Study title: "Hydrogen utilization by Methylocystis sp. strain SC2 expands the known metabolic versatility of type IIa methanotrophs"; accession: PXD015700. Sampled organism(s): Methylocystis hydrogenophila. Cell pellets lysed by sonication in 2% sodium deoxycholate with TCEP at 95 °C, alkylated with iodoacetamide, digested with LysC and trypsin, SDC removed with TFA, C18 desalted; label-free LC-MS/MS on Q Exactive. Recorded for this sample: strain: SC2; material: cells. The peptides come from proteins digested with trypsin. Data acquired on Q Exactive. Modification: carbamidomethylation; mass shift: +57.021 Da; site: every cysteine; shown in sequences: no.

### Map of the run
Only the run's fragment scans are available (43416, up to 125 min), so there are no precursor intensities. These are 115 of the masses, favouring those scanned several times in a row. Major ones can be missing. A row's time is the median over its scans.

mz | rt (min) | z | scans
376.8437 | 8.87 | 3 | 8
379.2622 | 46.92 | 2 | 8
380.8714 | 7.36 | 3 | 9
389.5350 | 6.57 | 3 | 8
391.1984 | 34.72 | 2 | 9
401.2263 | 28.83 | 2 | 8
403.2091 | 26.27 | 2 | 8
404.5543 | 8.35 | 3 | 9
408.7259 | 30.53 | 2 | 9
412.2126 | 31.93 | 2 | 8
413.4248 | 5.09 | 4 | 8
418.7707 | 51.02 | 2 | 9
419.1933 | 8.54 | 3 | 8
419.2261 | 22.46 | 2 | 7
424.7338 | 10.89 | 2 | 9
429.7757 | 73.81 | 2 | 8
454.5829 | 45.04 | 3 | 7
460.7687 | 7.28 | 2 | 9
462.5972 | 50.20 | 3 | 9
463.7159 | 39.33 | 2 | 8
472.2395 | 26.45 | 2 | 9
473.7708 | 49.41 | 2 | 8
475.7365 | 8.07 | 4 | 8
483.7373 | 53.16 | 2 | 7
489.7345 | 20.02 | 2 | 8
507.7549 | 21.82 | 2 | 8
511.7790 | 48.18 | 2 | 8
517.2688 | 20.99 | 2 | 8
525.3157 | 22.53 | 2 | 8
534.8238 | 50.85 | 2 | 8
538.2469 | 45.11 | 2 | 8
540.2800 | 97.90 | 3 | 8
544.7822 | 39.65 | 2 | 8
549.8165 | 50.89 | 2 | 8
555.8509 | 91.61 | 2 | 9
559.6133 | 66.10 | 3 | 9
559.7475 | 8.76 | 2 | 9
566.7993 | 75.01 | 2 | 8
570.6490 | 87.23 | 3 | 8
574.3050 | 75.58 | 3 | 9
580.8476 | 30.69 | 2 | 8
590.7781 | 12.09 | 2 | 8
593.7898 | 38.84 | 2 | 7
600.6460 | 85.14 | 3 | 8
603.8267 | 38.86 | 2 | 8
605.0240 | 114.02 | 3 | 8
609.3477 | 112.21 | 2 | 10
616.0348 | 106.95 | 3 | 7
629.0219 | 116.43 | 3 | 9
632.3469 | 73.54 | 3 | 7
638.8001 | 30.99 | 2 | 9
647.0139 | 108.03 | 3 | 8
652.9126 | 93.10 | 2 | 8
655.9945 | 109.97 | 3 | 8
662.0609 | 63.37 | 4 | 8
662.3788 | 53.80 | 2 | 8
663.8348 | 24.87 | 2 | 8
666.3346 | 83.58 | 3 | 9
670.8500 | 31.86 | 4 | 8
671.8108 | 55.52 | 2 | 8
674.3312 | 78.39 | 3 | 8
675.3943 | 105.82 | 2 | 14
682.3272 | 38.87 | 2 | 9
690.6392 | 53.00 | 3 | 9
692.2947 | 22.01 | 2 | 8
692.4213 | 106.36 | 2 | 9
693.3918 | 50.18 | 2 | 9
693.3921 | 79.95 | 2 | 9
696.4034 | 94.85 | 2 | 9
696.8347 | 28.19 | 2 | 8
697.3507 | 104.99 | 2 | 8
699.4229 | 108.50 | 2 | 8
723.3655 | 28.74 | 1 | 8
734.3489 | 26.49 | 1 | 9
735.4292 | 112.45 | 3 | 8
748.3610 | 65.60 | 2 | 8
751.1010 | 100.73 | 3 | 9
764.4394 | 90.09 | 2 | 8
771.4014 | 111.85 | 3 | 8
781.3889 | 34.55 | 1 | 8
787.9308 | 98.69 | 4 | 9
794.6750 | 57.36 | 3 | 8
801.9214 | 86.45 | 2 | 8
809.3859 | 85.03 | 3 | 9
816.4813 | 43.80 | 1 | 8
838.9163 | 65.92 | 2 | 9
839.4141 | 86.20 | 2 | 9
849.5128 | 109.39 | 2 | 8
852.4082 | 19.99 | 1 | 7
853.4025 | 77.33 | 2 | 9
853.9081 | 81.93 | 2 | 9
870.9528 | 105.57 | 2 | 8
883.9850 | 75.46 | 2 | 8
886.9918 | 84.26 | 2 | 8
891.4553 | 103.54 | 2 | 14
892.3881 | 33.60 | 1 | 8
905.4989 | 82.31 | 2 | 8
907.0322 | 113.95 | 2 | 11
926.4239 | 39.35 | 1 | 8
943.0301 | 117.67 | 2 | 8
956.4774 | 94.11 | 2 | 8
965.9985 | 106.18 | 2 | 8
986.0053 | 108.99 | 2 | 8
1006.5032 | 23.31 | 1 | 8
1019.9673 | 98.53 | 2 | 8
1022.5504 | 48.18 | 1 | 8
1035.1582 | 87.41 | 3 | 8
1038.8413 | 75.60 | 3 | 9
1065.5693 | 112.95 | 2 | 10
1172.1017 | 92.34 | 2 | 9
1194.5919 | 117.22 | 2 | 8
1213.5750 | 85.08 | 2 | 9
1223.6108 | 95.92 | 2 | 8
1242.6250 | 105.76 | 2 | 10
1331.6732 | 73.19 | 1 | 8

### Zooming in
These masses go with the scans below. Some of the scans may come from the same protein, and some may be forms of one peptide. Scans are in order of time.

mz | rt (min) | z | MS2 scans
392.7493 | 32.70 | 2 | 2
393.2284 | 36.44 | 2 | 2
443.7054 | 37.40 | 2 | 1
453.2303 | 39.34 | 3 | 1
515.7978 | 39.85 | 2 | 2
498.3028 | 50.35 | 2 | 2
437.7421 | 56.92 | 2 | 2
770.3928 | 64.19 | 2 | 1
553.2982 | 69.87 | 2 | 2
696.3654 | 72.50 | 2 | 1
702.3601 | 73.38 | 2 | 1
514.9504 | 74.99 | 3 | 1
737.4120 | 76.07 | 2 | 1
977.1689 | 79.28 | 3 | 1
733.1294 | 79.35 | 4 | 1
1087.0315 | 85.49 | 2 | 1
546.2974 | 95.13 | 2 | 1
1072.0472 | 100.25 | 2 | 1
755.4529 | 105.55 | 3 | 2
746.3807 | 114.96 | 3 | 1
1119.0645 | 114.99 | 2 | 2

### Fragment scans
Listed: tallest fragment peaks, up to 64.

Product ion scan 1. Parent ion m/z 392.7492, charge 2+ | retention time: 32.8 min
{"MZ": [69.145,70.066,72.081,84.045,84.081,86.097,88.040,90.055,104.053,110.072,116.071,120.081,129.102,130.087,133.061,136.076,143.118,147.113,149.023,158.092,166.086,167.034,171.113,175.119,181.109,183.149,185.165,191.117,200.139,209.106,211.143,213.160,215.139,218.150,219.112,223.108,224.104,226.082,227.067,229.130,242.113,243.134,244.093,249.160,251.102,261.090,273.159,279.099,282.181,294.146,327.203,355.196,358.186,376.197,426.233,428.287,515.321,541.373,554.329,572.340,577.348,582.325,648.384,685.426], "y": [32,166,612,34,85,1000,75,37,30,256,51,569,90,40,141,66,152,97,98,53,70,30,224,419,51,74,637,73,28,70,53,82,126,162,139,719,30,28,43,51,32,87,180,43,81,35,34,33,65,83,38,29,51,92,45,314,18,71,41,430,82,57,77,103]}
What it could be: {"VIGSPIAK": "99%"}
Protein: Carbamoyl phosphate synthase large chain (carB, A0ABX6EE01, Methylocystis rosea)
Assigned peaks: 86.097 [imm(L/I)] | 185.165 [a(2)] | 72.081 [imm(V)] | 572.340 [y(6)] | 428.287 [y(4)] | 171.113 [internal-IG] | 70.066 [imm(P)] | 218.150 [y(2)] | 143.118 [internal-IG-CO] | 685.426 [y(7)] | 147.113 [y(1)] | 129.102 [y(1)-H2O] | 84.081 [imm(K-NH3)] | 213.160 [b(2)] | 183.149 [internal-PI-CO] | 282.181 [internal-PIA] | 211.143 [internal-PI] | 249.160 [y(5)-H2O++] | 554.329 [y(6)-H2O] | 130.087 [y(1)-NH3] | 242.113 [internal-GSP] | 224.104 [internal-GSP-H2O] | 355.196 [internal-IGSP] | 200.139 [y(2)-H2O] | 515.321 [y(5)]

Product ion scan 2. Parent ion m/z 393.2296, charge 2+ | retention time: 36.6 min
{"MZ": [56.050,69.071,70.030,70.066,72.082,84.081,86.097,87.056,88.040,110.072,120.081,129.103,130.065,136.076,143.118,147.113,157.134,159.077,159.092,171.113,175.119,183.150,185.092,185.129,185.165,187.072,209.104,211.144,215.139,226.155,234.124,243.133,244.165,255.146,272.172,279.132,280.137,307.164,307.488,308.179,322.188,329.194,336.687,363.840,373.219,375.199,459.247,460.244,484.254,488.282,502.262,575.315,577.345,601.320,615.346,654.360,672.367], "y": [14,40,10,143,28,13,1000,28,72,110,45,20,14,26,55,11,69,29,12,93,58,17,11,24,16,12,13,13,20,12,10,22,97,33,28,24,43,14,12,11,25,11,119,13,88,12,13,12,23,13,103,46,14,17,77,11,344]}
What it could be: no reliable match

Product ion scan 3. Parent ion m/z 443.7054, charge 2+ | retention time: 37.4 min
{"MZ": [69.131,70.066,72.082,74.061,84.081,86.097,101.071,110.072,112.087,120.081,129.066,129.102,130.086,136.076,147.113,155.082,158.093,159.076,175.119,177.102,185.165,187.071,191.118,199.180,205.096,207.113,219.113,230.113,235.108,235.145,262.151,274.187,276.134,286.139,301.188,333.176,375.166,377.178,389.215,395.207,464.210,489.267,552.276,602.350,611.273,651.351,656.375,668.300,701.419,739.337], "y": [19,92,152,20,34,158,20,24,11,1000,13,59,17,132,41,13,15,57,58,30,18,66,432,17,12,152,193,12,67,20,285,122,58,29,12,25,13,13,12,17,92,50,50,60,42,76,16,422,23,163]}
What it could be: {"FAGFSDSR": "99%"}
Protein: Carbamoyl phosphate synthase large chain (carB, A0ABX6EE01, Methylocystis rosea)
Assigned peaks: 120.081 [imm(F)] | 191.118 [a(2)] | 668.300 [y(6)] | 262.151 [y(2)] | 219.113 [b(2)] | 739.337 [y(7)] | 207.113 [internal-FS-CO] | 464.210 [y(4)] | 235.108 [internal-FS] | 175.119 [y(1)] | 276.134 [b(3)] | 611.273 [y(5)] | 177.102 [internal-GF-CO] | 101.071 [internal-AG-CO] | 158.093 [y(1)-NH3] | 129.066 [internal-AG] | 377.178 [y(3)] | 205.096 [internal-GF] | 112.087 [imm(R-NH3)]

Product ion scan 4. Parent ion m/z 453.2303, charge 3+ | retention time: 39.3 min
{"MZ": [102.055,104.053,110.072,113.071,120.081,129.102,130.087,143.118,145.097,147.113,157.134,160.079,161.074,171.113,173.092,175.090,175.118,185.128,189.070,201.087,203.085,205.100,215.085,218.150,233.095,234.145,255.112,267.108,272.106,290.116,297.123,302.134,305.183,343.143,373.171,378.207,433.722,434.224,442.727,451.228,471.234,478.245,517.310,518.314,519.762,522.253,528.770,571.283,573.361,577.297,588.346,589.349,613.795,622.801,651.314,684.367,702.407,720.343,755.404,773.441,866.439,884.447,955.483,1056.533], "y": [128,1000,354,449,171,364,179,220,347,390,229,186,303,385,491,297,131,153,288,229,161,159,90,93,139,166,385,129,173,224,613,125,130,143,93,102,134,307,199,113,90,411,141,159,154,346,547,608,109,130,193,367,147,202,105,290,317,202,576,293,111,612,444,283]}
What it could be: {"LGMTAEAIHEASK": "99%"}
Protein: a variant or close relative of Carbamoyl phosphate synthase large chain (carB, A0ABX6EE01, Methylocystis rosea)
Assigned peaks: 104.053 [imm(M)] | 884.447 [y(8)] | 571.283 [y(5)] | 755.404 [y(7)] | 528.770 [y(10)++] | 173.092 [internal-TA] | 955.483 [y(9)] | 478.245 [y(9)++] | 147.113 [y(1)] | 171.113 [b(2)] | 129.102 [y(1)-H2O] | 110.072 [imm(H)] | 145.097 [internal-TA-CO] | 434.224 [y(4)] | 161.074 [internal-GM-CO] | 684.367 [y(6)] | 189.070 [internal-GM] | 1056.533 [y(10)] | 157.134 [internal-AI-CO] | 201.087 [internal-AE] | 290.116 [internal-GMT] | 143.118 [a(2)] | 622.801 [y(12)++] | 442.727 [y(8)++] | 130.087 [y(1)-NH3] | 272.106 [internal-GMT-H2O] | 234.145 [y(2)] | 205.100 [internal-MT-CO] | 519.762 [y(10)-H2O++] | 185.128 [internal-AI] | 613.795 [y(12)-H2O++] | 233.095 [internal-MT] | 433.722 [y(8)-H2O++] | 305.183 [y(3)] | 267.108 [internal-HE] | 102.055 [imm(E)] | 302.134 [internal-TAE] | 451.228 [internal-EAIH] | 866.439 [y(8)-H2O] | 378.207 [y(7)++] | 373.171 [internal-TAEA] | 215.085 [internal-MT-H2O]

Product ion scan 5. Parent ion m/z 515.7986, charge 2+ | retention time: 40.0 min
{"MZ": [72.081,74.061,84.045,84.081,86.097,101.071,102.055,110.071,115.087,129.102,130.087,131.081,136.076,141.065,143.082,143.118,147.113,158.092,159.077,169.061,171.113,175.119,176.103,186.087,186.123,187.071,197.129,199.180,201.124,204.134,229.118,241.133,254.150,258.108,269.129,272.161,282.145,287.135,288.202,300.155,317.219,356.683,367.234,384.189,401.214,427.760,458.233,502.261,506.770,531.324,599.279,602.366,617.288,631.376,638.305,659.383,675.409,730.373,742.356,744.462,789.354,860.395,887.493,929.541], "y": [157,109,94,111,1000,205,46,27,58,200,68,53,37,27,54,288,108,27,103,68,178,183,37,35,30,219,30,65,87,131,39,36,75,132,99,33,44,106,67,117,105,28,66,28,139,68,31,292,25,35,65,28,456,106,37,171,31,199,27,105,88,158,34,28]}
What it could be: {"TGQINTVLGK": "99%"}
Protein: Carbamoyl phosphate synthase large chain (carB, A0ABX6EE01, Methylocystis rosea)
Assigned peaks: 86.097 [imm(L/I)] | 101.071 [imm(Q)] | 129.102 [y(1)-H2O] | 72.081 [imm(V)] | 204.134 [y(2)] | 84.081 [imm(K-NH3)] | 74.061 [a(1)] | 147.113 [y(1)] | 287.135 [b(3)] | 631.376 [y(6)] | 317.219 [y(3)] | 744.462 [y(7)] | 159.077 [b(2)] | 84.045 [imm(Q-NH3)] | 130.087 [y(1)-NH3] | 427.760 [y(8)-H2O++] | 131.081 [a(2)] | 186.123 [y(2)-H2O] | 929.541 [y(9)] | 141.065 [b(2)-H2O]
Another precursor seems to contribute: EGLIDTPER/2 at m/z 515.26, with 175.119 [y(1)] | 187.071 [b(2)] | 300.155 [b(3)] | 401.214 [y(3)] | 502.261 [y(4)] | 617.288 [y(5)] | 730.373 [y(6)]

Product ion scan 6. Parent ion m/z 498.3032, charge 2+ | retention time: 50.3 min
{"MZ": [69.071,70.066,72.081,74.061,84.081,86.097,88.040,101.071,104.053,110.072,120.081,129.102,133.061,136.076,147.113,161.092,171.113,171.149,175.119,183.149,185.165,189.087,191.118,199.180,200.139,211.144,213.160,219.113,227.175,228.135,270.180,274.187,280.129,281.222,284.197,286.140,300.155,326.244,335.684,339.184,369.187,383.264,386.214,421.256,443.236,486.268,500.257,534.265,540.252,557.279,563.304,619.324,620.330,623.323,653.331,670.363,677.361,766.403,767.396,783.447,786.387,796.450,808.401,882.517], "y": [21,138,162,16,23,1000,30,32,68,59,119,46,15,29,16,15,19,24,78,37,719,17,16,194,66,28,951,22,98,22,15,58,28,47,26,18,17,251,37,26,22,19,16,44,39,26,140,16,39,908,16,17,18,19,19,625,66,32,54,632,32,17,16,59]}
What it could be: {"IVILGGGPNR": "99%"}
Protein: Carbamoyl phosphate synthase large chain (carB, A0ABX6EE01, Methylocystis rosea)
Assigned peaks: 86.097 [imm(L/I)] | 213.160 [b(2)] | 557.279 [y(6)] | 185.165 [a(2)] | 783.447 [y(8)] | 670.363 [y(7)] | 326.244 [b(3)] | 199.180 [internal-IL-CO] | 72.081 [imm(V)] | 500.257 [y(5)] | 70.066 [imm(P)] | 227.175 [internal-IL] | 175.119 [y(1)] | 882.517 [y(9)] | 540.252 [y(6)-NH3] | 443.236 [y(4)] | 335.684 [y(7)++] | 284.197 [internal-ILG] | 369.187 [y(3)-NH3] | 228.135 [internal-LGG] | 383.264 [internal-VILG] | 653.331 [y(7)-NH3] | 171.113 [internal-LG] | 386.214 [y(3)]

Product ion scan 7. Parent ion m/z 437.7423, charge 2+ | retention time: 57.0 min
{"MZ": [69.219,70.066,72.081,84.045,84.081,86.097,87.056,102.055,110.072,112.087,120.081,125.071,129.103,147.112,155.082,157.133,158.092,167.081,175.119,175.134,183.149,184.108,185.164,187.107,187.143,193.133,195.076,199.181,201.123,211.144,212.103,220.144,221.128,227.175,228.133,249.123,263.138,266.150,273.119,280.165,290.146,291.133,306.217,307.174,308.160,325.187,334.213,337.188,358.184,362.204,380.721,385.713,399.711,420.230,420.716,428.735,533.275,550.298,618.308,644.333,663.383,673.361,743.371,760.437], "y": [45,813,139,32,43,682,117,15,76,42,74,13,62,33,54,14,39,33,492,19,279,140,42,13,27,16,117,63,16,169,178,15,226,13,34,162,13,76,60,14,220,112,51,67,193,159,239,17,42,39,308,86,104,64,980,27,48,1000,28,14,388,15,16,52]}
What it could be: {"NPLLFDR": "95%"}
Protein: Carbamoyl phosphate synthase large chain (carB, A0ABX6EE01, Methylocystis rosea)
Assigned peaks: 550.298 [y(4)] | 70.066 [imm(P)] | 86.097 [imm(L/I)] | 175.119 [y(1)] | 663.383 [y(5)] | 380.721 [y(6)++] | 183.149 [internal-PL-CO] | 290.146 [y(2)] | 308.160 [b(3)-NH3] | 212.103 [b(2)] | 211.144 [internal-PL] | 325.187 [b(3)] | 184.108 [a(2)] | 195.076 [b(2)-NH3] | 87.056 [a(1)] | 120.081 [imm(F)] | 307.174 [b(3)-H2O] | 199.181 [internal-LL-CO] | 273.119 [y(2)-NH3] | 760.437 [y(6)] | 533.275 [y(4)-NH3] | 112.087 [imm(R-NH3)] | 158.092 [y(1)-NH3] | 428.735 [precursor-H2O++] | 227.175 [internal-LL]

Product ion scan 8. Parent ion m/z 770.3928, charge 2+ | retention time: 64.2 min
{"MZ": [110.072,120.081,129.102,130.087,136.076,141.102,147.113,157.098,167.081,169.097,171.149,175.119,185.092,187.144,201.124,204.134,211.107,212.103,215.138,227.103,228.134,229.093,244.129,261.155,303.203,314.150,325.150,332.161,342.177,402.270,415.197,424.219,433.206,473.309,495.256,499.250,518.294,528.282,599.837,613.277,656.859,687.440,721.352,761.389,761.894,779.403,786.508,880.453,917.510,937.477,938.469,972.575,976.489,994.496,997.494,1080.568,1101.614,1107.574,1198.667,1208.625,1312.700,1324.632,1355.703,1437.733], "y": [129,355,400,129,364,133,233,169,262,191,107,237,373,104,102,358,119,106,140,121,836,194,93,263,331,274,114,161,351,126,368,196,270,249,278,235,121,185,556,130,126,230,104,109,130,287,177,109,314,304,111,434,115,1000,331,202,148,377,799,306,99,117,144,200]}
What it could be: {"PSFTLGGTGGGIAYNK": "99%"}
Protein: Carbamoyl phosphate synthase large chain (carB, A0ABX6EE01, Methylocystis rosea)
Assigned peaks: 994.496 [y(11)] | 228.134 [internal-LGG] | 129.102 [y(1)-H2O] | 1107.574 [y(12)] | 185.092 [b(2)] | 415.197 [b(4)-H2O] | 136.076 [imm(Y)] | 120.081 [imm(F)] | 1208.625 [y(13)] | 937.477 [y(10)] | 779.403 [y(8)] | 495.256 [y(4)] | 314.150 [b(3)-H2O] | 433.206 [b(4)] | 261.155 [y(2)] | 167.081 [b(2)-H2O] | 147.113 [y(1)] | 424.219 [y(3)] | 528.282 [b(5)-H2O] | 157.098 [a(2)] | 332.161 [b(3)] | 1355.703 [y(14)] | 215.138 [internal-TL] | 130.087 [y(1)-NH3] | 976.489 [y(11)-H2O] | 761.389 [b(8)] | 880.453 [y(9)] | 187.144 [internal-TL-CO] | 244.129 [y(2)-NH3]

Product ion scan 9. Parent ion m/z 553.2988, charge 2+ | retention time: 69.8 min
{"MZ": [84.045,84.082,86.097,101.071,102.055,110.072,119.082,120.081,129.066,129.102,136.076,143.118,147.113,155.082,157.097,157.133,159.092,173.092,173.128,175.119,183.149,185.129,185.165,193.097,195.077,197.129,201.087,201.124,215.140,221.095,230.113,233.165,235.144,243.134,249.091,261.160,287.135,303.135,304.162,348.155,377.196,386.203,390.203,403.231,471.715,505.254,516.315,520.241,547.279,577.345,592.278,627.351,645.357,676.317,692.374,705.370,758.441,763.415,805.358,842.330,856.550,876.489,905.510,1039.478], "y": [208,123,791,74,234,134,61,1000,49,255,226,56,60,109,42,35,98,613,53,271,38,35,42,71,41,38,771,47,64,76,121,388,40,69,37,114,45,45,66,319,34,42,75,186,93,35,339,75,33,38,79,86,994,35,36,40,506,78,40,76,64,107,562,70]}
What it could be: {"AEFIEIVER": "99%"}
Protein: a variant or close relative of Carbamoyl phosphate synthase large chain (carB, A0ABX6EE01, Methylocystis rosea)
Assigned peaks: 120.081 [imm(F)] | 645.357 [y(5)] | 86.097 [imm(L/I)] | 201.087 [b(2)] | 173.092 [a(2)] | 905.510 [y(7)] | 758.441 [y(6)] | 233.165 [internal-FI-CO] | 516.315 [y(4)] | 348.155 [b(3)] | 175.119 [y(1)] | 102.055 [imm(E)] | 84.045 [imm(E-H2O)] | 403.231 [y(3)] | 261.160 [internal-FI] | 627.351 [y(5)-H2O] | 390.203 [internal-EFI] | 243.134 [internal-IE] | 304.162 [y(2)] | 215.140 [internal-IE-CO] | 287.135 [y(2)-NH3] | 386.203 [y(3)-NH3]

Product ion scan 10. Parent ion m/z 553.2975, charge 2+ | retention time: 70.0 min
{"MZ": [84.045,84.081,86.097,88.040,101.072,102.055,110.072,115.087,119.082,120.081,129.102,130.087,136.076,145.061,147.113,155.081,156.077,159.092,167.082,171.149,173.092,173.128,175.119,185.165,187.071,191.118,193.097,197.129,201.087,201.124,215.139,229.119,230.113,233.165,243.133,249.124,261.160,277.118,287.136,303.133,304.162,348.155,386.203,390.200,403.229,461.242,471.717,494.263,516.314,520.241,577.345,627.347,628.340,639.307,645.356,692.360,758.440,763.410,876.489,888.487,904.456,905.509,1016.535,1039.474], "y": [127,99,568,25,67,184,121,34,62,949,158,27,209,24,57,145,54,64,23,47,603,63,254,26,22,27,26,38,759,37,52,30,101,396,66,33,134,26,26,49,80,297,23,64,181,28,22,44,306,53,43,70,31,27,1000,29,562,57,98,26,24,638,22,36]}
The same precursor as scan 9 and at about the same time. The peaks in common include that scan's b(3), y(1), y(2), y(3), y(4), y(5), y(6) and y(7).
What it could be: {"AEFIEIVER": "99%"}
Protein: a variant or close relative of Carbamoyl phosphate synthase large chain (carB, A0ABX6EE01, Methylocystis rosea)
Assigned peaks: 645.356 [y(5)] | 120.081 [imm(F)] | 201.087 [b(2)] | 905.509 [y(7)] | 173.092 [a(2)] | 86.097 [imm(L/I)] | 758.440 [y(6)] | 233.165 [internal-FI-CO] | 516.314 [y(4)] | 348.155 [b(3)] | 175.119 [y(1)] | 102.055 [imm(E)] | 403.229 [y(3)] | 261.160 [internal-FI] | 84.045 [imm(E-H2O)] | 304.162 [y(2)] | 627.347 [y(5)-H2O] | 243.133 [internal-IE] | 390.200 [internal-EFI] | 215.139 [internal-IE-CO] | 201.124 [internal-VE-CO] | 249.124 [internal-EF-CO] | 229.119 [internal-VE] | 461.242 [b(4)] | 287.136 [y(2)-NH3] | 888.487 [y(7)-NH3] | 277.118 [internal-EF] | 386.203 [y(3)-NH3] | 1016.535 [y(8)-H2O]

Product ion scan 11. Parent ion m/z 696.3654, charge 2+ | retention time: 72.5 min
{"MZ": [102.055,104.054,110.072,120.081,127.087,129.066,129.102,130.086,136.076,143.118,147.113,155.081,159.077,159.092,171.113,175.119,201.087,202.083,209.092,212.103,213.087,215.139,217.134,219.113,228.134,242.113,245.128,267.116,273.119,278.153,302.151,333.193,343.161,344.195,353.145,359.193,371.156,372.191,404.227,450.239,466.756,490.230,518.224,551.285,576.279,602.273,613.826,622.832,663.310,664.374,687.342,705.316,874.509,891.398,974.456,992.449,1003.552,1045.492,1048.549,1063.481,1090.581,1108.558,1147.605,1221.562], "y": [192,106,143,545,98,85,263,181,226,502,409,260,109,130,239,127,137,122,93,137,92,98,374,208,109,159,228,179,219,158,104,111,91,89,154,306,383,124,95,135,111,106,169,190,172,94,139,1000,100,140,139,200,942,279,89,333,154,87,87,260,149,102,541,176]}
What it could be: no confident match

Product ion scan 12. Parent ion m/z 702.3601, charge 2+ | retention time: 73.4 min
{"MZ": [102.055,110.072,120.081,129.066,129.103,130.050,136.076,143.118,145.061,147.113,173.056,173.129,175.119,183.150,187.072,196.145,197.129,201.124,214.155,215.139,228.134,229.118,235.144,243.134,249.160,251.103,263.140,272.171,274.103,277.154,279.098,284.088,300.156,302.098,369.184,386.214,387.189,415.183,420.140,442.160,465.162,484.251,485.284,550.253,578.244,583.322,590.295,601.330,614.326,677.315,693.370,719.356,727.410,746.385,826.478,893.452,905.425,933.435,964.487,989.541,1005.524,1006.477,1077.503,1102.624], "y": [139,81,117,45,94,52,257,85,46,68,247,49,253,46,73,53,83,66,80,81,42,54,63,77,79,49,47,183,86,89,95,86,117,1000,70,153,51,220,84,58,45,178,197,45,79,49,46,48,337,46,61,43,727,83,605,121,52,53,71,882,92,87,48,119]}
What it could be: {"DGEIYVLEVNPR": "99%"}
Protein: Carbamoyl phosphate synthase large chain (carB, A0ABX6EE01, Methylocystis rosea)
Assigned peaks: 302.098 [b(3)] | 989.541 [y(8)] | 727.410 [y(6)] | 826.478 [y(7)] | 614.326 [y(5)] | 136.076 [imm(Y)] | 175.119 [y(1)] | 173.056 [b(2)] | 415.183 [b(4)] | 485.284 [y(4)] | 272.171 [y(2)] | 386.214 [y(3)] | 102.055 [imm(E)] | 1102.624 [y(9)] | 300.156 [internal-GEI] | 277.154 [internal-IY] | 284.088 [b(3)-H2O] | 274.103 [a(3)] | 215.139 [internal-EI-CO] | 249.160 [internal-IY-CO] | 578.244 [b(5)] | 243.134 [internal-EI] | 187.072 [internal-GE] | 201.124 [internal-EV-CO] | 235.144 [internal-YV-CO] | 229.118 [internal-EV] | 387.189 [a(4)] | 263.140 [internal-YV] | 145.061 [a(2)] | 677.315 [b(6)] | 550.253 [a(5)]

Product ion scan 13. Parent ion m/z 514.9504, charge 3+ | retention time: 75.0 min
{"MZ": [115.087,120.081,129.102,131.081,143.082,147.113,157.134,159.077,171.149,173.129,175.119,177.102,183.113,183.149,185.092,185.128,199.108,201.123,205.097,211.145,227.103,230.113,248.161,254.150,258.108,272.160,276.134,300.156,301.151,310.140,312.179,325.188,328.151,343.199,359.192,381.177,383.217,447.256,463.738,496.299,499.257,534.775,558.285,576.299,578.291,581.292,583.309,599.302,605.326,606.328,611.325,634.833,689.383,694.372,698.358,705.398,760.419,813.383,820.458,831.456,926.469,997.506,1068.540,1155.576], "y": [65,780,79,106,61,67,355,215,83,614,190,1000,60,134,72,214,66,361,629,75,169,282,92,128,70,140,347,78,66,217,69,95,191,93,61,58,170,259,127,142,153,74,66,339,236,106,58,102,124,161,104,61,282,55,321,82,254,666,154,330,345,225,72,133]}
What it could be: {"SLAPETIAALEAQTK": "99%"}
Protein: Carbamoyl phosphate synthase large chain (carB, A0ABX6EE01, Methylocystis rosea)
Assigned peaks: 173.129 [a(2)] | 201.123 [b(2)] | 576.299 [y(5)] | 831.456 [y(8)] | 689.383 [y(6)] | 447.256 [y(4)] | 760.419 [y(7)] | 310.140 [internal-PET-H2O] | 328.151 [internal-PET] | 272.160 [b(3)] | 254.150 [b(3)-H2O] | 581.292 [b(6)-H2O] | 599.302 [b(6)] | 248.161 [y(2)] | 129.102 [y(1)-H2O] | 147.113 [y(1)] | 301.151 [internal-AQT] | 558.285 [y(5)-H2O] | 359.192 [y(3)-NH3] | 183.113 [b(2)-H2O] | 583.309 [internal-PETIAA] | 694.372 [b(7)-H2O]
Another precursor seems to contribute: GFALSAALDSDIAHR/3 at m/z 515.27, with 175.119 [y(1)] | 205.097 [b(2)] | 276.134 [b(3)] | 312.179 [y(2)] | 383.217 [y(3)] | 496.299 [y(4)] | 611.325 [y(5)] | 698.358 [y(6)] | 813.383 [y(7)] | 926.469 [y(8)] | 997.506 [y(9)] | 1068.540 [y(10)] | 1155.576 [y(11)]

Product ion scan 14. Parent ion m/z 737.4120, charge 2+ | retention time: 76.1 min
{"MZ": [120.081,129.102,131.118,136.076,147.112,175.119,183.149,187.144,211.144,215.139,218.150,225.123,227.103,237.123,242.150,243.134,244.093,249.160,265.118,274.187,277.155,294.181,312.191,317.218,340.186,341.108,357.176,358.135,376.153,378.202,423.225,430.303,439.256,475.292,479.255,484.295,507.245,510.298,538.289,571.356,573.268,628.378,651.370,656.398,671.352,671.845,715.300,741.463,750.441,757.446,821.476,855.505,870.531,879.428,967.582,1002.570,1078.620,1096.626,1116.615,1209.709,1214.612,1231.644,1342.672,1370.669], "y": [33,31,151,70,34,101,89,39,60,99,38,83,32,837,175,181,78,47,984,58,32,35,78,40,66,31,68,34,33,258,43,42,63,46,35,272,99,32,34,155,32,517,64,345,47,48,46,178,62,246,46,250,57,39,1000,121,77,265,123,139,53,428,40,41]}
What it could be: {"TYIEPITPEIVAK": "99%"}
Protein: Carbamoyl phosphate synthase large chain (carB, A0ABX6EE01, Methylocystis rosea)
Assigned peaks: 967.582 [y(9)] | 265.118 [b(2)] | 237.123 [a(2)] | 656.398 [y(6)] | 484.295 [y(9)++] | 1096.626 [y(10)] | 378.202 [b(3)] | 757.446 [y(7)] | 243.134 [internal-IE] | 1209.709 [y(11)] | 215.139 [internal-IT] | 507.245 [b(4)] | 183.149 [internal-PI-CO] | 225.123 [internal-IE-H2O] | 312.191 [internal-PIT] | 1078.620 [y(10)-H2O] | 136.076 [imm(Y)] | 340.186 [internal-IEP] | 651.370 [internal-PITPEI] | 439.256 [internal-PEIV] | 211.144 [internal-PI] | 870.531 [y(8)] | 249.160 [internal-YI-CO] | 475.292 [y(9)-H2O++] | 430.303 [y(4)] | 317.218 [y(3)] | 187.144 [internal-IT-CO] | 218.150 [y(2)] | 294.181 [internal-PIT-H2O] | 147.112 [y(1)] | 538.289 [internal-PITPE] | 277.155 [internal-YI] | 227.103 [internal-EP] | 129.102 [y(1)-H2O]
Another precursor seems to contribute: IQDNFNLGPSLVR/2 at m/z 736.90, with 175.119 [y(1)] | 242.150 [b(2)] | 274.187 [y(2)] | 357.176 [b(3)] | 571.356 [y(5)] | 628.378 [y(6)] | 741.463 [y(7)] | 855.505 [y(8)] | 1002.570 [y(9)] | 1116.615 [y(10)] | 1231.644 [y(11)]

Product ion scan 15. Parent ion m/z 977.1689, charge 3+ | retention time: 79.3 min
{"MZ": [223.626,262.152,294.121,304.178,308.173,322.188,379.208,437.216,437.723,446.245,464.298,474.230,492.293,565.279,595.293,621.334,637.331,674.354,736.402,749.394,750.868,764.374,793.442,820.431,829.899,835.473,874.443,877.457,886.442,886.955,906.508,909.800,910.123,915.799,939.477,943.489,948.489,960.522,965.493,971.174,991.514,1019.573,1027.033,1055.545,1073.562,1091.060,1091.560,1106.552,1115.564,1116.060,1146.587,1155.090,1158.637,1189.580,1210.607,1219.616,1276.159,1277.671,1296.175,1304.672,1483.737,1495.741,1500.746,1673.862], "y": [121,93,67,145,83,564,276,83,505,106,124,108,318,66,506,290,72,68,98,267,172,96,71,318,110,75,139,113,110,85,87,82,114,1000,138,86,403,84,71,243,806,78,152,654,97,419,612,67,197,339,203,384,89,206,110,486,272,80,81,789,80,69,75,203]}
What it could be: {"LAHGLEQAGAPILGTPVDSIDLAEDRDR": "99%"}
Protein: Carbamoyl phosphate synthase large chain (carB, A0ABX6EE01, Methylocystis rosea)
Assigned peaks: 915.799 [y(26)+++] | 991.514 [y(18)++] | 1304.672 [y(25)++] | 1055.545 [y(20)++] | 1091.560 [y(21)++ isotope] | 322.188 [b(3)] | 595.293 [y(10)++] | 437.723 [y(7)++] | 1219.616 [y(23)++] | 1091.060 [y(21)++] | 948.489 [b(10)] | 1155.090 [y(22)++] | 492.293 [b(5)] | 820.431 [b(8)] | 621.334 [b(6)] | 379.208 [b(4)] | 1276.159 [y(24)++] | 749.394 [b(7)] | 971.174 [precursor-H2O+++] | 1189.580 [y(10)] | 1146.587 [y(22)-NH3++] | 750.868 [y(13)++] | 1027.033 [y(19)++] | 304.178 [b(3)-H2O] | 874.443 [y(7)] | 939.477 [y(27)+++] | 464.298 [a(5)] | 223.626 [y(3)++] | 877.457 [b(9)] | 829.899 [y(15)++] | 886.442 [y(16)++] | 1210.607 [y(23)-H2O++] | 446.245 [y(3)] | 1158.637 [b(12)] | 437.216 [internal-HGLE] | 308.173 [internal-HGL]

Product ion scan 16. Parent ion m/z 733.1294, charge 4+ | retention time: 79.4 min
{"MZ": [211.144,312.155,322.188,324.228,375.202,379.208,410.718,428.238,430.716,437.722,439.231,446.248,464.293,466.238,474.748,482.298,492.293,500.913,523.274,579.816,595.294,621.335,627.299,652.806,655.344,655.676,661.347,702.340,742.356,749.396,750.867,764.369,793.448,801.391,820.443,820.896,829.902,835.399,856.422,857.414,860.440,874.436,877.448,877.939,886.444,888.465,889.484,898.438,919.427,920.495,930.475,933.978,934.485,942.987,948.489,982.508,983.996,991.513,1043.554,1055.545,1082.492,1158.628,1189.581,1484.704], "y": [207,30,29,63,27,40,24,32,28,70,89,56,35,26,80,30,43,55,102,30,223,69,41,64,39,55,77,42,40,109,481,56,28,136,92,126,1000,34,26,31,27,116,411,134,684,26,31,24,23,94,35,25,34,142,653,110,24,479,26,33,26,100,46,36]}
Same neutral mass as scan 15, in a different charge state and at about the same time. Recurring here: scan 15's y(7)++, y(10), y(10)++, y(13)++, y(15)++, y(16)++, y(18)++ and y(20)++.
What it could be: {"LAHGLEQAGAPILGTPVDSIDLAEDRDR": "99%"}
Protein: Carbamoyl phosphate synthase large chain (carB, A0ABX6EE01, Methylocystis rosea)
Assigned peaks: 829.902 [y(15)++] | 886.444 [y(16)++] | 948.489 [b(10)] | 750.867 [y(13)++] | 991.513 [y(18)++] | 877.448 [b(9)] | 595.294 [y(10)++] | 211.144 [internal-PI] | 942.987 [y(17)++] | 801.391 [y(14)++] | 877.939 [y(16)-NH3++] | 820.896 [y(15)-H2O++] | 874.436 [y(7)] | 982.508 [y(18)-H2O++] | 749.396 [b(7)] | 523.274 [b(11)++] | 1158.628 [b(12)] | 920.495 [a(10)] | 439.231 [b(9)++] | 474.748 [b(10)++] | 661.347 [y(18)+++] | 437.722 [y(7)++] | 621.335 [b(6)] | 652.806 [y(11)++] | 324.228 [internal-PIL] | 446.248 [y(3)] | 500.913 [y(13)+++] | 1189.581 [y(10)] | 492.293 [b(5)] | 702.340 [y(12)++] | 627.299 [internal-PVDSID] | 379.208 [b(4)] | 742.356 [y(13)-NH3++] | 930.475 [b(10)-H2O] | 934.485 [y(17)-H2O++ isotope] | 1055.545 [y(20)++] | 428.238 [y(3)-H2O] | 857.414 [y(7)-NH3] | 579.816 [b(12)++] | 312.155 [internal-PVD] | 482.298 [internal-PILGT] | 322.188 [b(3)] | 430.716 [b(9)-NH3++] | 375.202 [b(7)++] | 466.238 [b(10)-NH3++] | 856.422 [y(7)-H2O] | 933.978 [y(17)-H2O++] | 410.718 [b(8)++]

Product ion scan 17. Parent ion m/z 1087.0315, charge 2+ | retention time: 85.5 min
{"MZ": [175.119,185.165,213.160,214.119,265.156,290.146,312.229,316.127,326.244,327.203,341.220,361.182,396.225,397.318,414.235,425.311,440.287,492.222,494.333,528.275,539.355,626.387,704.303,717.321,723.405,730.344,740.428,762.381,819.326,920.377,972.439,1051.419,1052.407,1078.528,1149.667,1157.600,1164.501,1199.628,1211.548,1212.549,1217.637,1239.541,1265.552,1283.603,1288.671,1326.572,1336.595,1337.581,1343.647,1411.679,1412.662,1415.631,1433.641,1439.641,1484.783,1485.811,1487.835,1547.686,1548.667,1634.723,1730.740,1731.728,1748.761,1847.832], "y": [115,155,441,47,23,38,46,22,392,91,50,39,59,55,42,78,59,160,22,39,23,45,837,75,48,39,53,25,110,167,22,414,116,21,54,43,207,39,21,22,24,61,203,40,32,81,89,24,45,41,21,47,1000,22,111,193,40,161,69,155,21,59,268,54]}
What it could be: {"IVLVNSNPATIMTDPDMADR": "99%"}
Protein: Carbamoyl phosphate synthase large chain (carB, A0ABX6EE01, Methylocystis rosea)
Assigned peaks: 1433.641 [y(13)] | 704.303 [y(6)] | 213.160 [b(2)] | 1051.419 [y(9)] | 326.244 [b(3)] | 1748.761 [y(16)] | 1164.501 [y(10)] | 1265.552 [y(11)] | 920.377 [y(8)] | 1547.686 [y(14)] | 492.222 [y(4)] | 185.165 [a(2)] | 1634.723 [y(15)] | 175.119 [y(1)] | 819.326 [y(7)] | 327.203 [internal-LVN] | 1336.595 [y(12)] | 425.311 [b(4)] | 717.321 [y(13)++] | 1731.728 [y(16)-NH3] | 397.318 [a(4)] | 1847.832 [y(17)] | 740.428 [b(7)] | 723.405 [b(7)-NH3] | 1415.631 [y(13)-H2O] | 214.119 [internal-VN] | 312.229 [internal-VLV] | 626.387 [b(6)] | 414.235 [internal-LVNS] | 361.182 [y(3)] | 290.146 [y(2)] | 539.355 [b(5)] | 972.439 [y(18)-NH3++] | 316.127 [internal-NSN] | 1730.740 [y(16)-H2O] | 1078.528 [precursor-NH3++]

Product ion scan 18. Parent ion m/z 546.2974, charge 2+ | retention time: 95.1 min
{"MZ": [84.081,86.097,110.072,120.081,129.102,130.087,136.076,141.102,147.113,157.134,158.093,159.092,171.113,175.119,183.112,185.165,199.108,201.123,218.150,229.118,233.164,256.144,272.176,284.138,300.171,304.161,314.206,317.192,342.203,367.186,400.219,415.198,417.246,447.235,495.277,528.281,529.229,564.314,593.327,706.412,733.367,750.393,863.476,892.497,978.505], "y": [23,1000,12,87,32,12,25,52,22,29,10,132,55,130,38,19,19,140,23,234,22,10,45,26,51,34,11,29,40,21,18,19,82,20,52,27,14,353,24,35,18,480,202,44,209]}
What it could be: {"IDIWFIER": "99%"}
Protein: a variant or close relative of Carbamoyl phosphate synthase large chain (carB, A0ABX6EE01, Methylocystis rosea)
Assigned peaks: 86.097 [imm(L/I)] | 750.393 [y(5)] | 564.314 [y(4)] | 229.118 [b(2)] | 978.505 [y(7)] | 863.476 [y(6)] | 201.123 [a(2)] | 159.092 [imm(W)] | 175.119 [y(1)] | 120.081 [imm(F)] | 417.246 [y(3)] | 300.171 [internal-IW] | 272.176 [internal-IW-CO] | 342.203 [b(3)] | 304.161 [y(2)] | 528.281 [b(4)] | 367.186 [y(5)-NH3++] | 415.198 [internal-DIW] | 733.367 [y(5)-NH3] | 400.219 [y(3)-NH3] | 314.206 [a(3)] | 158.093 [y(1)-NH3]

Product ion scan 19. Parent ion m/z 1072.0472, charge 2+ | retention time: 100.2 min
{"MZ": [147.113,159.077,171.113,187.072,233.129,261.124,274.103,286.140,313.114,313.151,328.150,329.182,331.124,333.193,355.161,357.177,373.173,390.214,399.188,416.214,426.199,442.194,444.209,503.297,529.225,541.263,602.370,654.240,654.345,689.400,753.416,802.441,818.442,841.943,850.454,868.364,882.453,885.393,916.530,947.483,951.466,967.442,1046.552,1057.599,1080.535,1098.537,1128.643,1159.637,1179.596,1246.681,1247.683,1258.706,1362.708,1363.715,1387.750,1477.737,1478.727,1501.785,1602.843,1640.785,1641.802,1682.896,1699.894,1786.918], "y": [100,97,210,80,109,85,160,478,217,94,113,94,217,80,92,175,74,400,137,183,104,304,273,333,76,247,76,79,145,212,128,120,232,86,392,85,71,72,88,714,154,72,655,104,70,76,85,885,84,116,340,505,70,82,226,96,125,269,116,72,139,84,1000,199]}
What it could be: {"GIDASPTNEVLVEESVLGWK": "99%"}
Protein: Carbamoyl phosphate synthase large chain (carB, A0ABX6EE01, Methylocystis rosea)
Assigned peaks: 1699.894 [y(15)] | 1159.637 [y(10)] | 947.483 [y(8)] | 1046.552 [y(9)] | 1258.706 [y(11)] | 286.140 [b(3)] | 390.214 [y(3)] | 850.454 [y(15)++] | 503.297 [y(4)] | 442.194 [internal-PTNE] | 444.209 [b(5)] | 1501.785 [y(13)] | 541.263 [b(6)] | 818.442 [y(7)] | 1387.750 [y(12)] | 689.400 [y(6)] | 171.113 [b(2)] | 1786.918 [y(16)] | 416.214 [a(5)] | 357.177 [b(4)] | 274.103 [internal-DAS] | 654.345 [internal-PTNEVL] | 1602.843 [y(14)] | 426.199 [b(5)-H2O] | 147.113 [y(1)] | 159.077 [internal-AS] | 329.182 [a(4)] | 313.151 [internal-PTN] | 841.943 [y(15)-NH3++] | 868.364 [b(9)-NH3] | 1179.596 [b(12)-NH3] | 333.193 [y(2)] | 187.072 [internal-DA] | 602.370 [y(5)] | 885.393 [b(9)] | 967.442 [b(10)-NH3]

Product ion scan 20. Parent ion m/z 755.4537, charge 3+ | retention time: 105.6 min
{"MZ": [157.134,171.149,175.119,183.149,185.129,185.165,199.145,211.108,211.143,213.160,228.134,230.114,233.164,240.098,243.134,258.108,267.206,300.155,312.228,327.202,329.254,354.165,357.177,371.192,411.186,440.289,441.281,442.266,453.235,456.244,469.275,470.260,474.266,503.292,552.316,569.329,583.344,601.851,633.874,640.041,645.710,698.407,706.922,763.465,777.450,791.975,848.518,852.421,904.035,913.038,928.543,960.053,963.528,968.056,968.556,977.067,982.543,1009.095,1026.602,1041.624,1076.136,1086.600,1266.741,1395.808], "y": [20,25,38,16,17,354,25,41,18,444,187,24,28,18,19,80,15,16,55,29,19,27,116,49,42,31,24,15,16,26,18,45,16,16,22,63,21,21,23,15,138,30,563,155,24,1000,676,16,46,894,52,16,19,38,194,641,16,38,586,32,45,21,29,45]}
What it could be: {"IVVQELGLPLVVRPSYVLGGR": "99%"}
Protein: Carbamoyl phosphate synthase large chain (carB, A0ABX6EE01, Methylocystis rosea)
Assigned peaks: 791.975 [y(15)++] | 913.038 [y(17)++] | 848.518 [y(16)++] | 977.067 [y(18)++] | 1026.602 [y(19)++] | 706.922 [y(13)++] | 213.160 [b(2)] | 185.165 [a(2)] | 968.556 [y(18)-NH3++] | 228.134 [internal-VQ] | 763.465 [y(14)++] | 357.177 [internal-VQE] | 258.108 [internal-QE] | 569.329 [b(5)] | 312.228 [b(3)] | 371.192 [internal-QEL] | 904.035 [y(17)-H2O++] | 1076.136 [y(20)++] | 470.260 [internal-VQEL] | 1395.808 [y(13)-NH3] | 968.056 [y(18)-H2O++] | 175.119 [y(1)] | 440.289 [b(4)] | 698.407 [y(13)-NH3++] | 327.202 [internal-VVQ] | 456.244 [internal-VVQE] | 199.145 [internal-VV] | 171.149 [internal-VV-CO] | 230.114 [internal-QE-CO] | 552.316 [y(10)++] | 1086.600 [y(10)-NH3] | 601.851 [y(11)++] | 243.134 [internal-EL] | 240.098 [internal-QE-H2O] | 211.143 [internal-LP] | 183.149 [internal-LP-CO] | 300.155 [internal-ELG]

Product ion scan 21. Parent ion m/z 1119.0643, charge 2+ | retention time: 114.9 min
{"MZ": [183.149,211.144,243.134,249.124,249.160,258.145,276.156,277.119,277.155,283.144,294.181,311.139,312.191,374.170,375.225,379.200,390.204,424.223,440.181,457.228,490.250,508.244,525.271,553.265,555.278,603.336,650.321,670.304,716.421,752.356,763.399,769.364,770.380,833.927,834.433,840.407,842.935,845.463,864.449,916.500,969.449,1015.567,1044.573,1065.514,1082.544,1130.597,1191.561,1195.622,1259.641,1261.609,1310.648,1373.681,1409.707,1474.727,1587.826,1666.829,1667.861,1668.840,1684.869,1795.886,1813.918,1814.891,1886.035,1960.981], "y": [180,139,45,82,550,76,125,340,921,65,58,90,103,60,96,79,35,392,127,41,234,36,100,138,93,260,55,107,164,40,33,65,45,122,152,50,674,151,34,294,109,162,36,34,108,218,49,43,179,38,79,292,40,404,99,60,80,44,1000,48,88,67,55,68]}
What it could be: {"LYFEPLTNEDVAEILDVEK": "99%"}
Protein: Carbamoyl phosphate synthase large chain (carB, A0ABX6EE01, Methylocystis rosea)
Assigned peaks: 1684.869 [y(15)] | 277.155 [b(2)] | 842.935 [y(15)++] | 249.160 [a(2)] | 1474.727 [y(13)] | 424.223 [b(3)] | 277.119 [internal-FE] | 916.500 [y(8)] | 1373.681 [y(12)] | 603.336 [y(5)] | 490.250 [y(4)] | 1130.597 [y(10)] | 183.149 [internal-PL-CO] | 1259.641 [y(11)] | 716.421 [y(6)] | 1015.567 [y(9)] | 834.433 [y(15)-NH3++] | 845.463 [y(7)] | 211.144 [internal-PL] | 553.265 [b(4)] | 440.181 [internal-YFE] | 276.156 [y(2)] | 833.927 [y(15)-H2O++] | 670.304 [internal-PLTNED] | 312.191 [internal-PLT] | 525.271 [a(4)] | 1587.826 [y(14)] | 375.225 [y(3)] | 555.278 [internal-PLTNE] | 311.139 [internal-YF] | 1813.918 [y(16)] | 249.124 [internal-FE-CO] | 258.145 [y(2)-H2O] | 1960.981 [y(17)] | 283.144 [internal-YF-CO] | 374.170 [internal-FEP] | 294.181 [internal-PLT-H2O] | 650.321 [b(5)] | 1795.886 [y(16)-H2O] | 243.134 [internal-EI] | 457.228 [internal-LDVE] | 864.449 [b(7)] | 763.399 [b(6)]

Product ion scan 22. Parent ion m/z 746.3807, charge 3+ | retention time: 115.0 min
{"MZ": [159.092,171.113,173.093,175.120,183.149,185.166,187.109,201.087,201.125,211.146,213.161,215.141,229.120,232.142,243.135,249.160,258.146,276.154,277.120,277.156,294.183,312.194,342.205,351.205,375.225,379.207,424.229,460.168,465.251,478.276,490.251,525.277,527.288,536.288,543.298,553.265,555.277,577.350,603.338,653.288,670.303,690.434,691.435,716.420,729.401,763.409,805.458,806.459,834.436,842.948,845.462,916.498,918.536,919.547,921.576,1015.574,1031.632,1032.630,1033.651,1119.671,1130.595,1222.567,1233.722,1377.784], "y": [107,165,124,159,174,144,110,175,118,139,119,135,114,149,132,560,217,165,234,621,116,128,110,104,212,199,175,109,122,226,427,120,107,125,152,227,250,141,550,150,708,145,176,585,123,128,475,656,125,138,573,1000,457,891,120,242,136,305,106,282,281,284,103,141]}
The same neutral mass as scan 21, in a different charge state and at about the same time. The peaks in common include that scan's y(4), y(5), y(6), y(7), y(8), y(9), y(10) and y(15)++.
What it could be: {"LYFEPLTNEDVAEILDVEK": "99%"}
Protein: Carbamoyl phosphate synthase large chain (carB, A0ABX6EE01, Methylocystis rosea)
Assigned peaks: 916.498 [y(8)] | 670.303 [internal-PLTNED] | 277.156 [b(2)] | 716.420 [y(6)] | 845.462 [y(7)] | 249.160 [a(2)] | 603.338 [y(5)] | 490.251 [y(4)] | 1222.567 [b(10)] | 1130.595 [y(10)] | 555.277 [internal-PLTNE] | 1015.574 [y(9)] | 277.120 [internal-FE] | 553.265 [b(4)] | 258.146 [y(2)-H2O] | 375.225 [y(3)] | 201.087 [internal-AE] | 424.229 [b(3)] | 183.149 [internal-PL-CO] | 276.154 [y(2)] | 211.146 [internal-PL] | 842.948 [y(15)++] | 215.141 [internal-LT] | 243.135 [internal-EI] | 763.409 [b(6)] | 312.194 [internal-PLT] | 834.436 [y(15)-NH3++] | 173.093 [internal-AE-CO] | 201.125 [internal-LD-CO] | 294.183 [internal-PLT-H2O] | 229.120 [internal-LD] | 342.205 [internal-ILD] | 460.168 [internal-TNED]
Another precursor seems to contribute: LGSNSLIDLVVFGR/2 at m/z 745.42, with 171.113 [b(2)] | 175.120 [y(1)] | 232.142 [y(2)] | 379.207 [y(3)] | 478.276 [y(4)] | 577.350 [y(5)] | 690.434 [y(6)] | 805.458 [y(7)] | 1031.632 [y(9)]

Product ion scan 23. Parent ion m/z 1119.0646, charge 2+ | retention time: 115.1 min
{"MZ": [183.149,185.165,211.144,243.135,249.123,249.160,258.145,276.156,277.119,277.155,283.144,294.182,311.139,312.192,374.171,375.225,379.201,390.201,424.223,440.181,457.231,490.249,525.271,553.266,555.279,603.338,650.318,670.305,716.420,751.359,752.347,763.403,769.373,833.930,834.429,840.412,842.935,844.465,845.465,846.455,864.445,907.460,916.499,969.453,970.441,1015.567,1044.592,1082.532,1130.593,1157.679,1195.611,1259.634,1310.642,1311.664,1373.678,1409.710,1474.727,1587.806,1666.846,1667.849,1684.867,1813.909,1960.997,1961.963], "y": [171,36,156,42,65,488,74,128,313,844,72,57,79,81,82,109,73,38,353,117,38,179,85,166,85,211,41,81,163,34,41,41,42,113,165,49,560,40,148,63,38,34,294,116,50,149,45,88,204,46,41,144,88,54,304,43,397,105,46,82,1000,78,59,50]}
The same precursor as scan 21 and at about the same time. The peaks in common include scan 21's y(10), y(11), y(12), y(13), y(14), y(15), y(15)++ and y(16).
What it could be: {"LYFEPLTNEDVAEILDVEK": "99%"}
Protein: Carbamoyl phosphate synthase large chain (carB, A0ABX6EE01, Methylocystis rosea)
Assigned peaks: 1684.867 [y(15)] | 277.155 [b(2)] | 842.935 [y(15)++] | 249.160 [a(2)] | 1474.727 [y(13)] | 424.223 [b(3)] | 277.119 [internal-FE] | 1373.678 [y(12)] | 916.499 [y(8)] | 603.338 [y(5)] | 1130.593 [y(10)] | 490.249 [y(4)] | 183.149 [internal-PL-CO] | 553.266 [b(4)] | 834.429 [y(15)-NH3++] | 716.420 [y(6)] | 211.144 [internal-PL] | 1015.567 [y(9)] | 845.465 [y(7)] | 1259.634 [y(11)] | 276.156 [y(2)] | 440.181 [internal-YFE] | 833.930 [y(15)-H2O++] | 375.225 [y(3)] | 1587.806 [y(14)] | 525.271 [a(4)] | 555.279 [internal-PLTNE] | 1667.849 [y(15)-NH3] | 374.171 [internal-FEP] | 670.305 [internal-PLTNED] | 312.192 [internal-PLT] | 311.139 [internal-YF] | 1813.909 [y(16)] | 258.145 [y(2)-H2O] | 283.144 [internal-YF-CO] | 249.123 [internal-FE-CO] | 294.182 [internal-PLT-H2O] | 1961.963 [b(17)] | 1666.846 [y(15)-H2O] | 243.135 [internal-EI] | 650.318 [b(5)] | 763.403 [b(6)] | 864.445 [b(7)] | 457.231 [internal-LDVE] | 907.460 [y(16)++]

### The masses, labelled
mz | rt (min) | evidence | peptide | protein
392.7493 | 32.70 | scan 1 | VIGSPIAK | carB
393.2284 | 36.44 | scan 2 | unknown | -
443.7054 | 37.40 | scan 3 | FAGFSDSR | carB
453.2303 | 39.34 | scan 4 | LGMTAEAIHEASK | a variant or close relative of carB
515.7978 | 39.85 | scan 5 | TGQINTVLGK | carB
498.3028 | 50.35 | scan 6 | IVILGGGPNR | carB
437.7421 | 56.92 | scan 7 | NPLLFDR | carB
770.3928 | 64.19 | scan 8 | PSFTLGGTGGGIAYNK | carB
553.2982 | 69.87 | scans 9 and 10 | AEFIEIVER | a variant or close relative of carB
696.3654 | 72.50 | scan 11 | unknown | -
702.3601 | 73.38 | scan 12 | DGEIYVLEVNPR | carB
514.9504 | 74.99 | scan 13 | SLAPETIAALEAQTK | carB
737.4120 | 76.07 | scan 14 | TYIEPITPEIVAK | carB
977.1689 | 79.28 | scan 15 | LAHGLEQAGAPILGTPVDSIDLAEDRDR | carB
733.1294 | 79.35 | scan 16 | LAHGLEQAGAPILGTPVDSIDLAEDRDR | carB
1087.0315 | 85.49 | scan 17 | IVLVNSNPATIMTDPDMADR | carB
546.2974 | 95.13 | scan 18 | IDIWFIER | a variant or close relative of carB
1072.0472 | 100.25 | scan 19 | GIDASPTNEVLVEESVLGWK | carB
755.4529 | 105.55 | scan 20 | IVVQELGLPLVVRPSYVLGGR | carB
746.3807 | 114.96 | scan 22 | LYFEPLTNEDVAEILDVEK | carB
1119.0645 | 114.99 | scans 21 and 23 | LYFEPLTNEDVAEILDVEK | carB

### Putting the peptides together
- Scans 1, 3, 4, 5, 6, 7, 8, 9, 10, 12, 13, 14, 15, 16, 17, 18, 19, 20, 21, 22 and 23: 17 peptides of Carbamoyl phosphate synthase large chain (carB, A0ABX6EE01, Methylocystis rosea) or of its close relatives.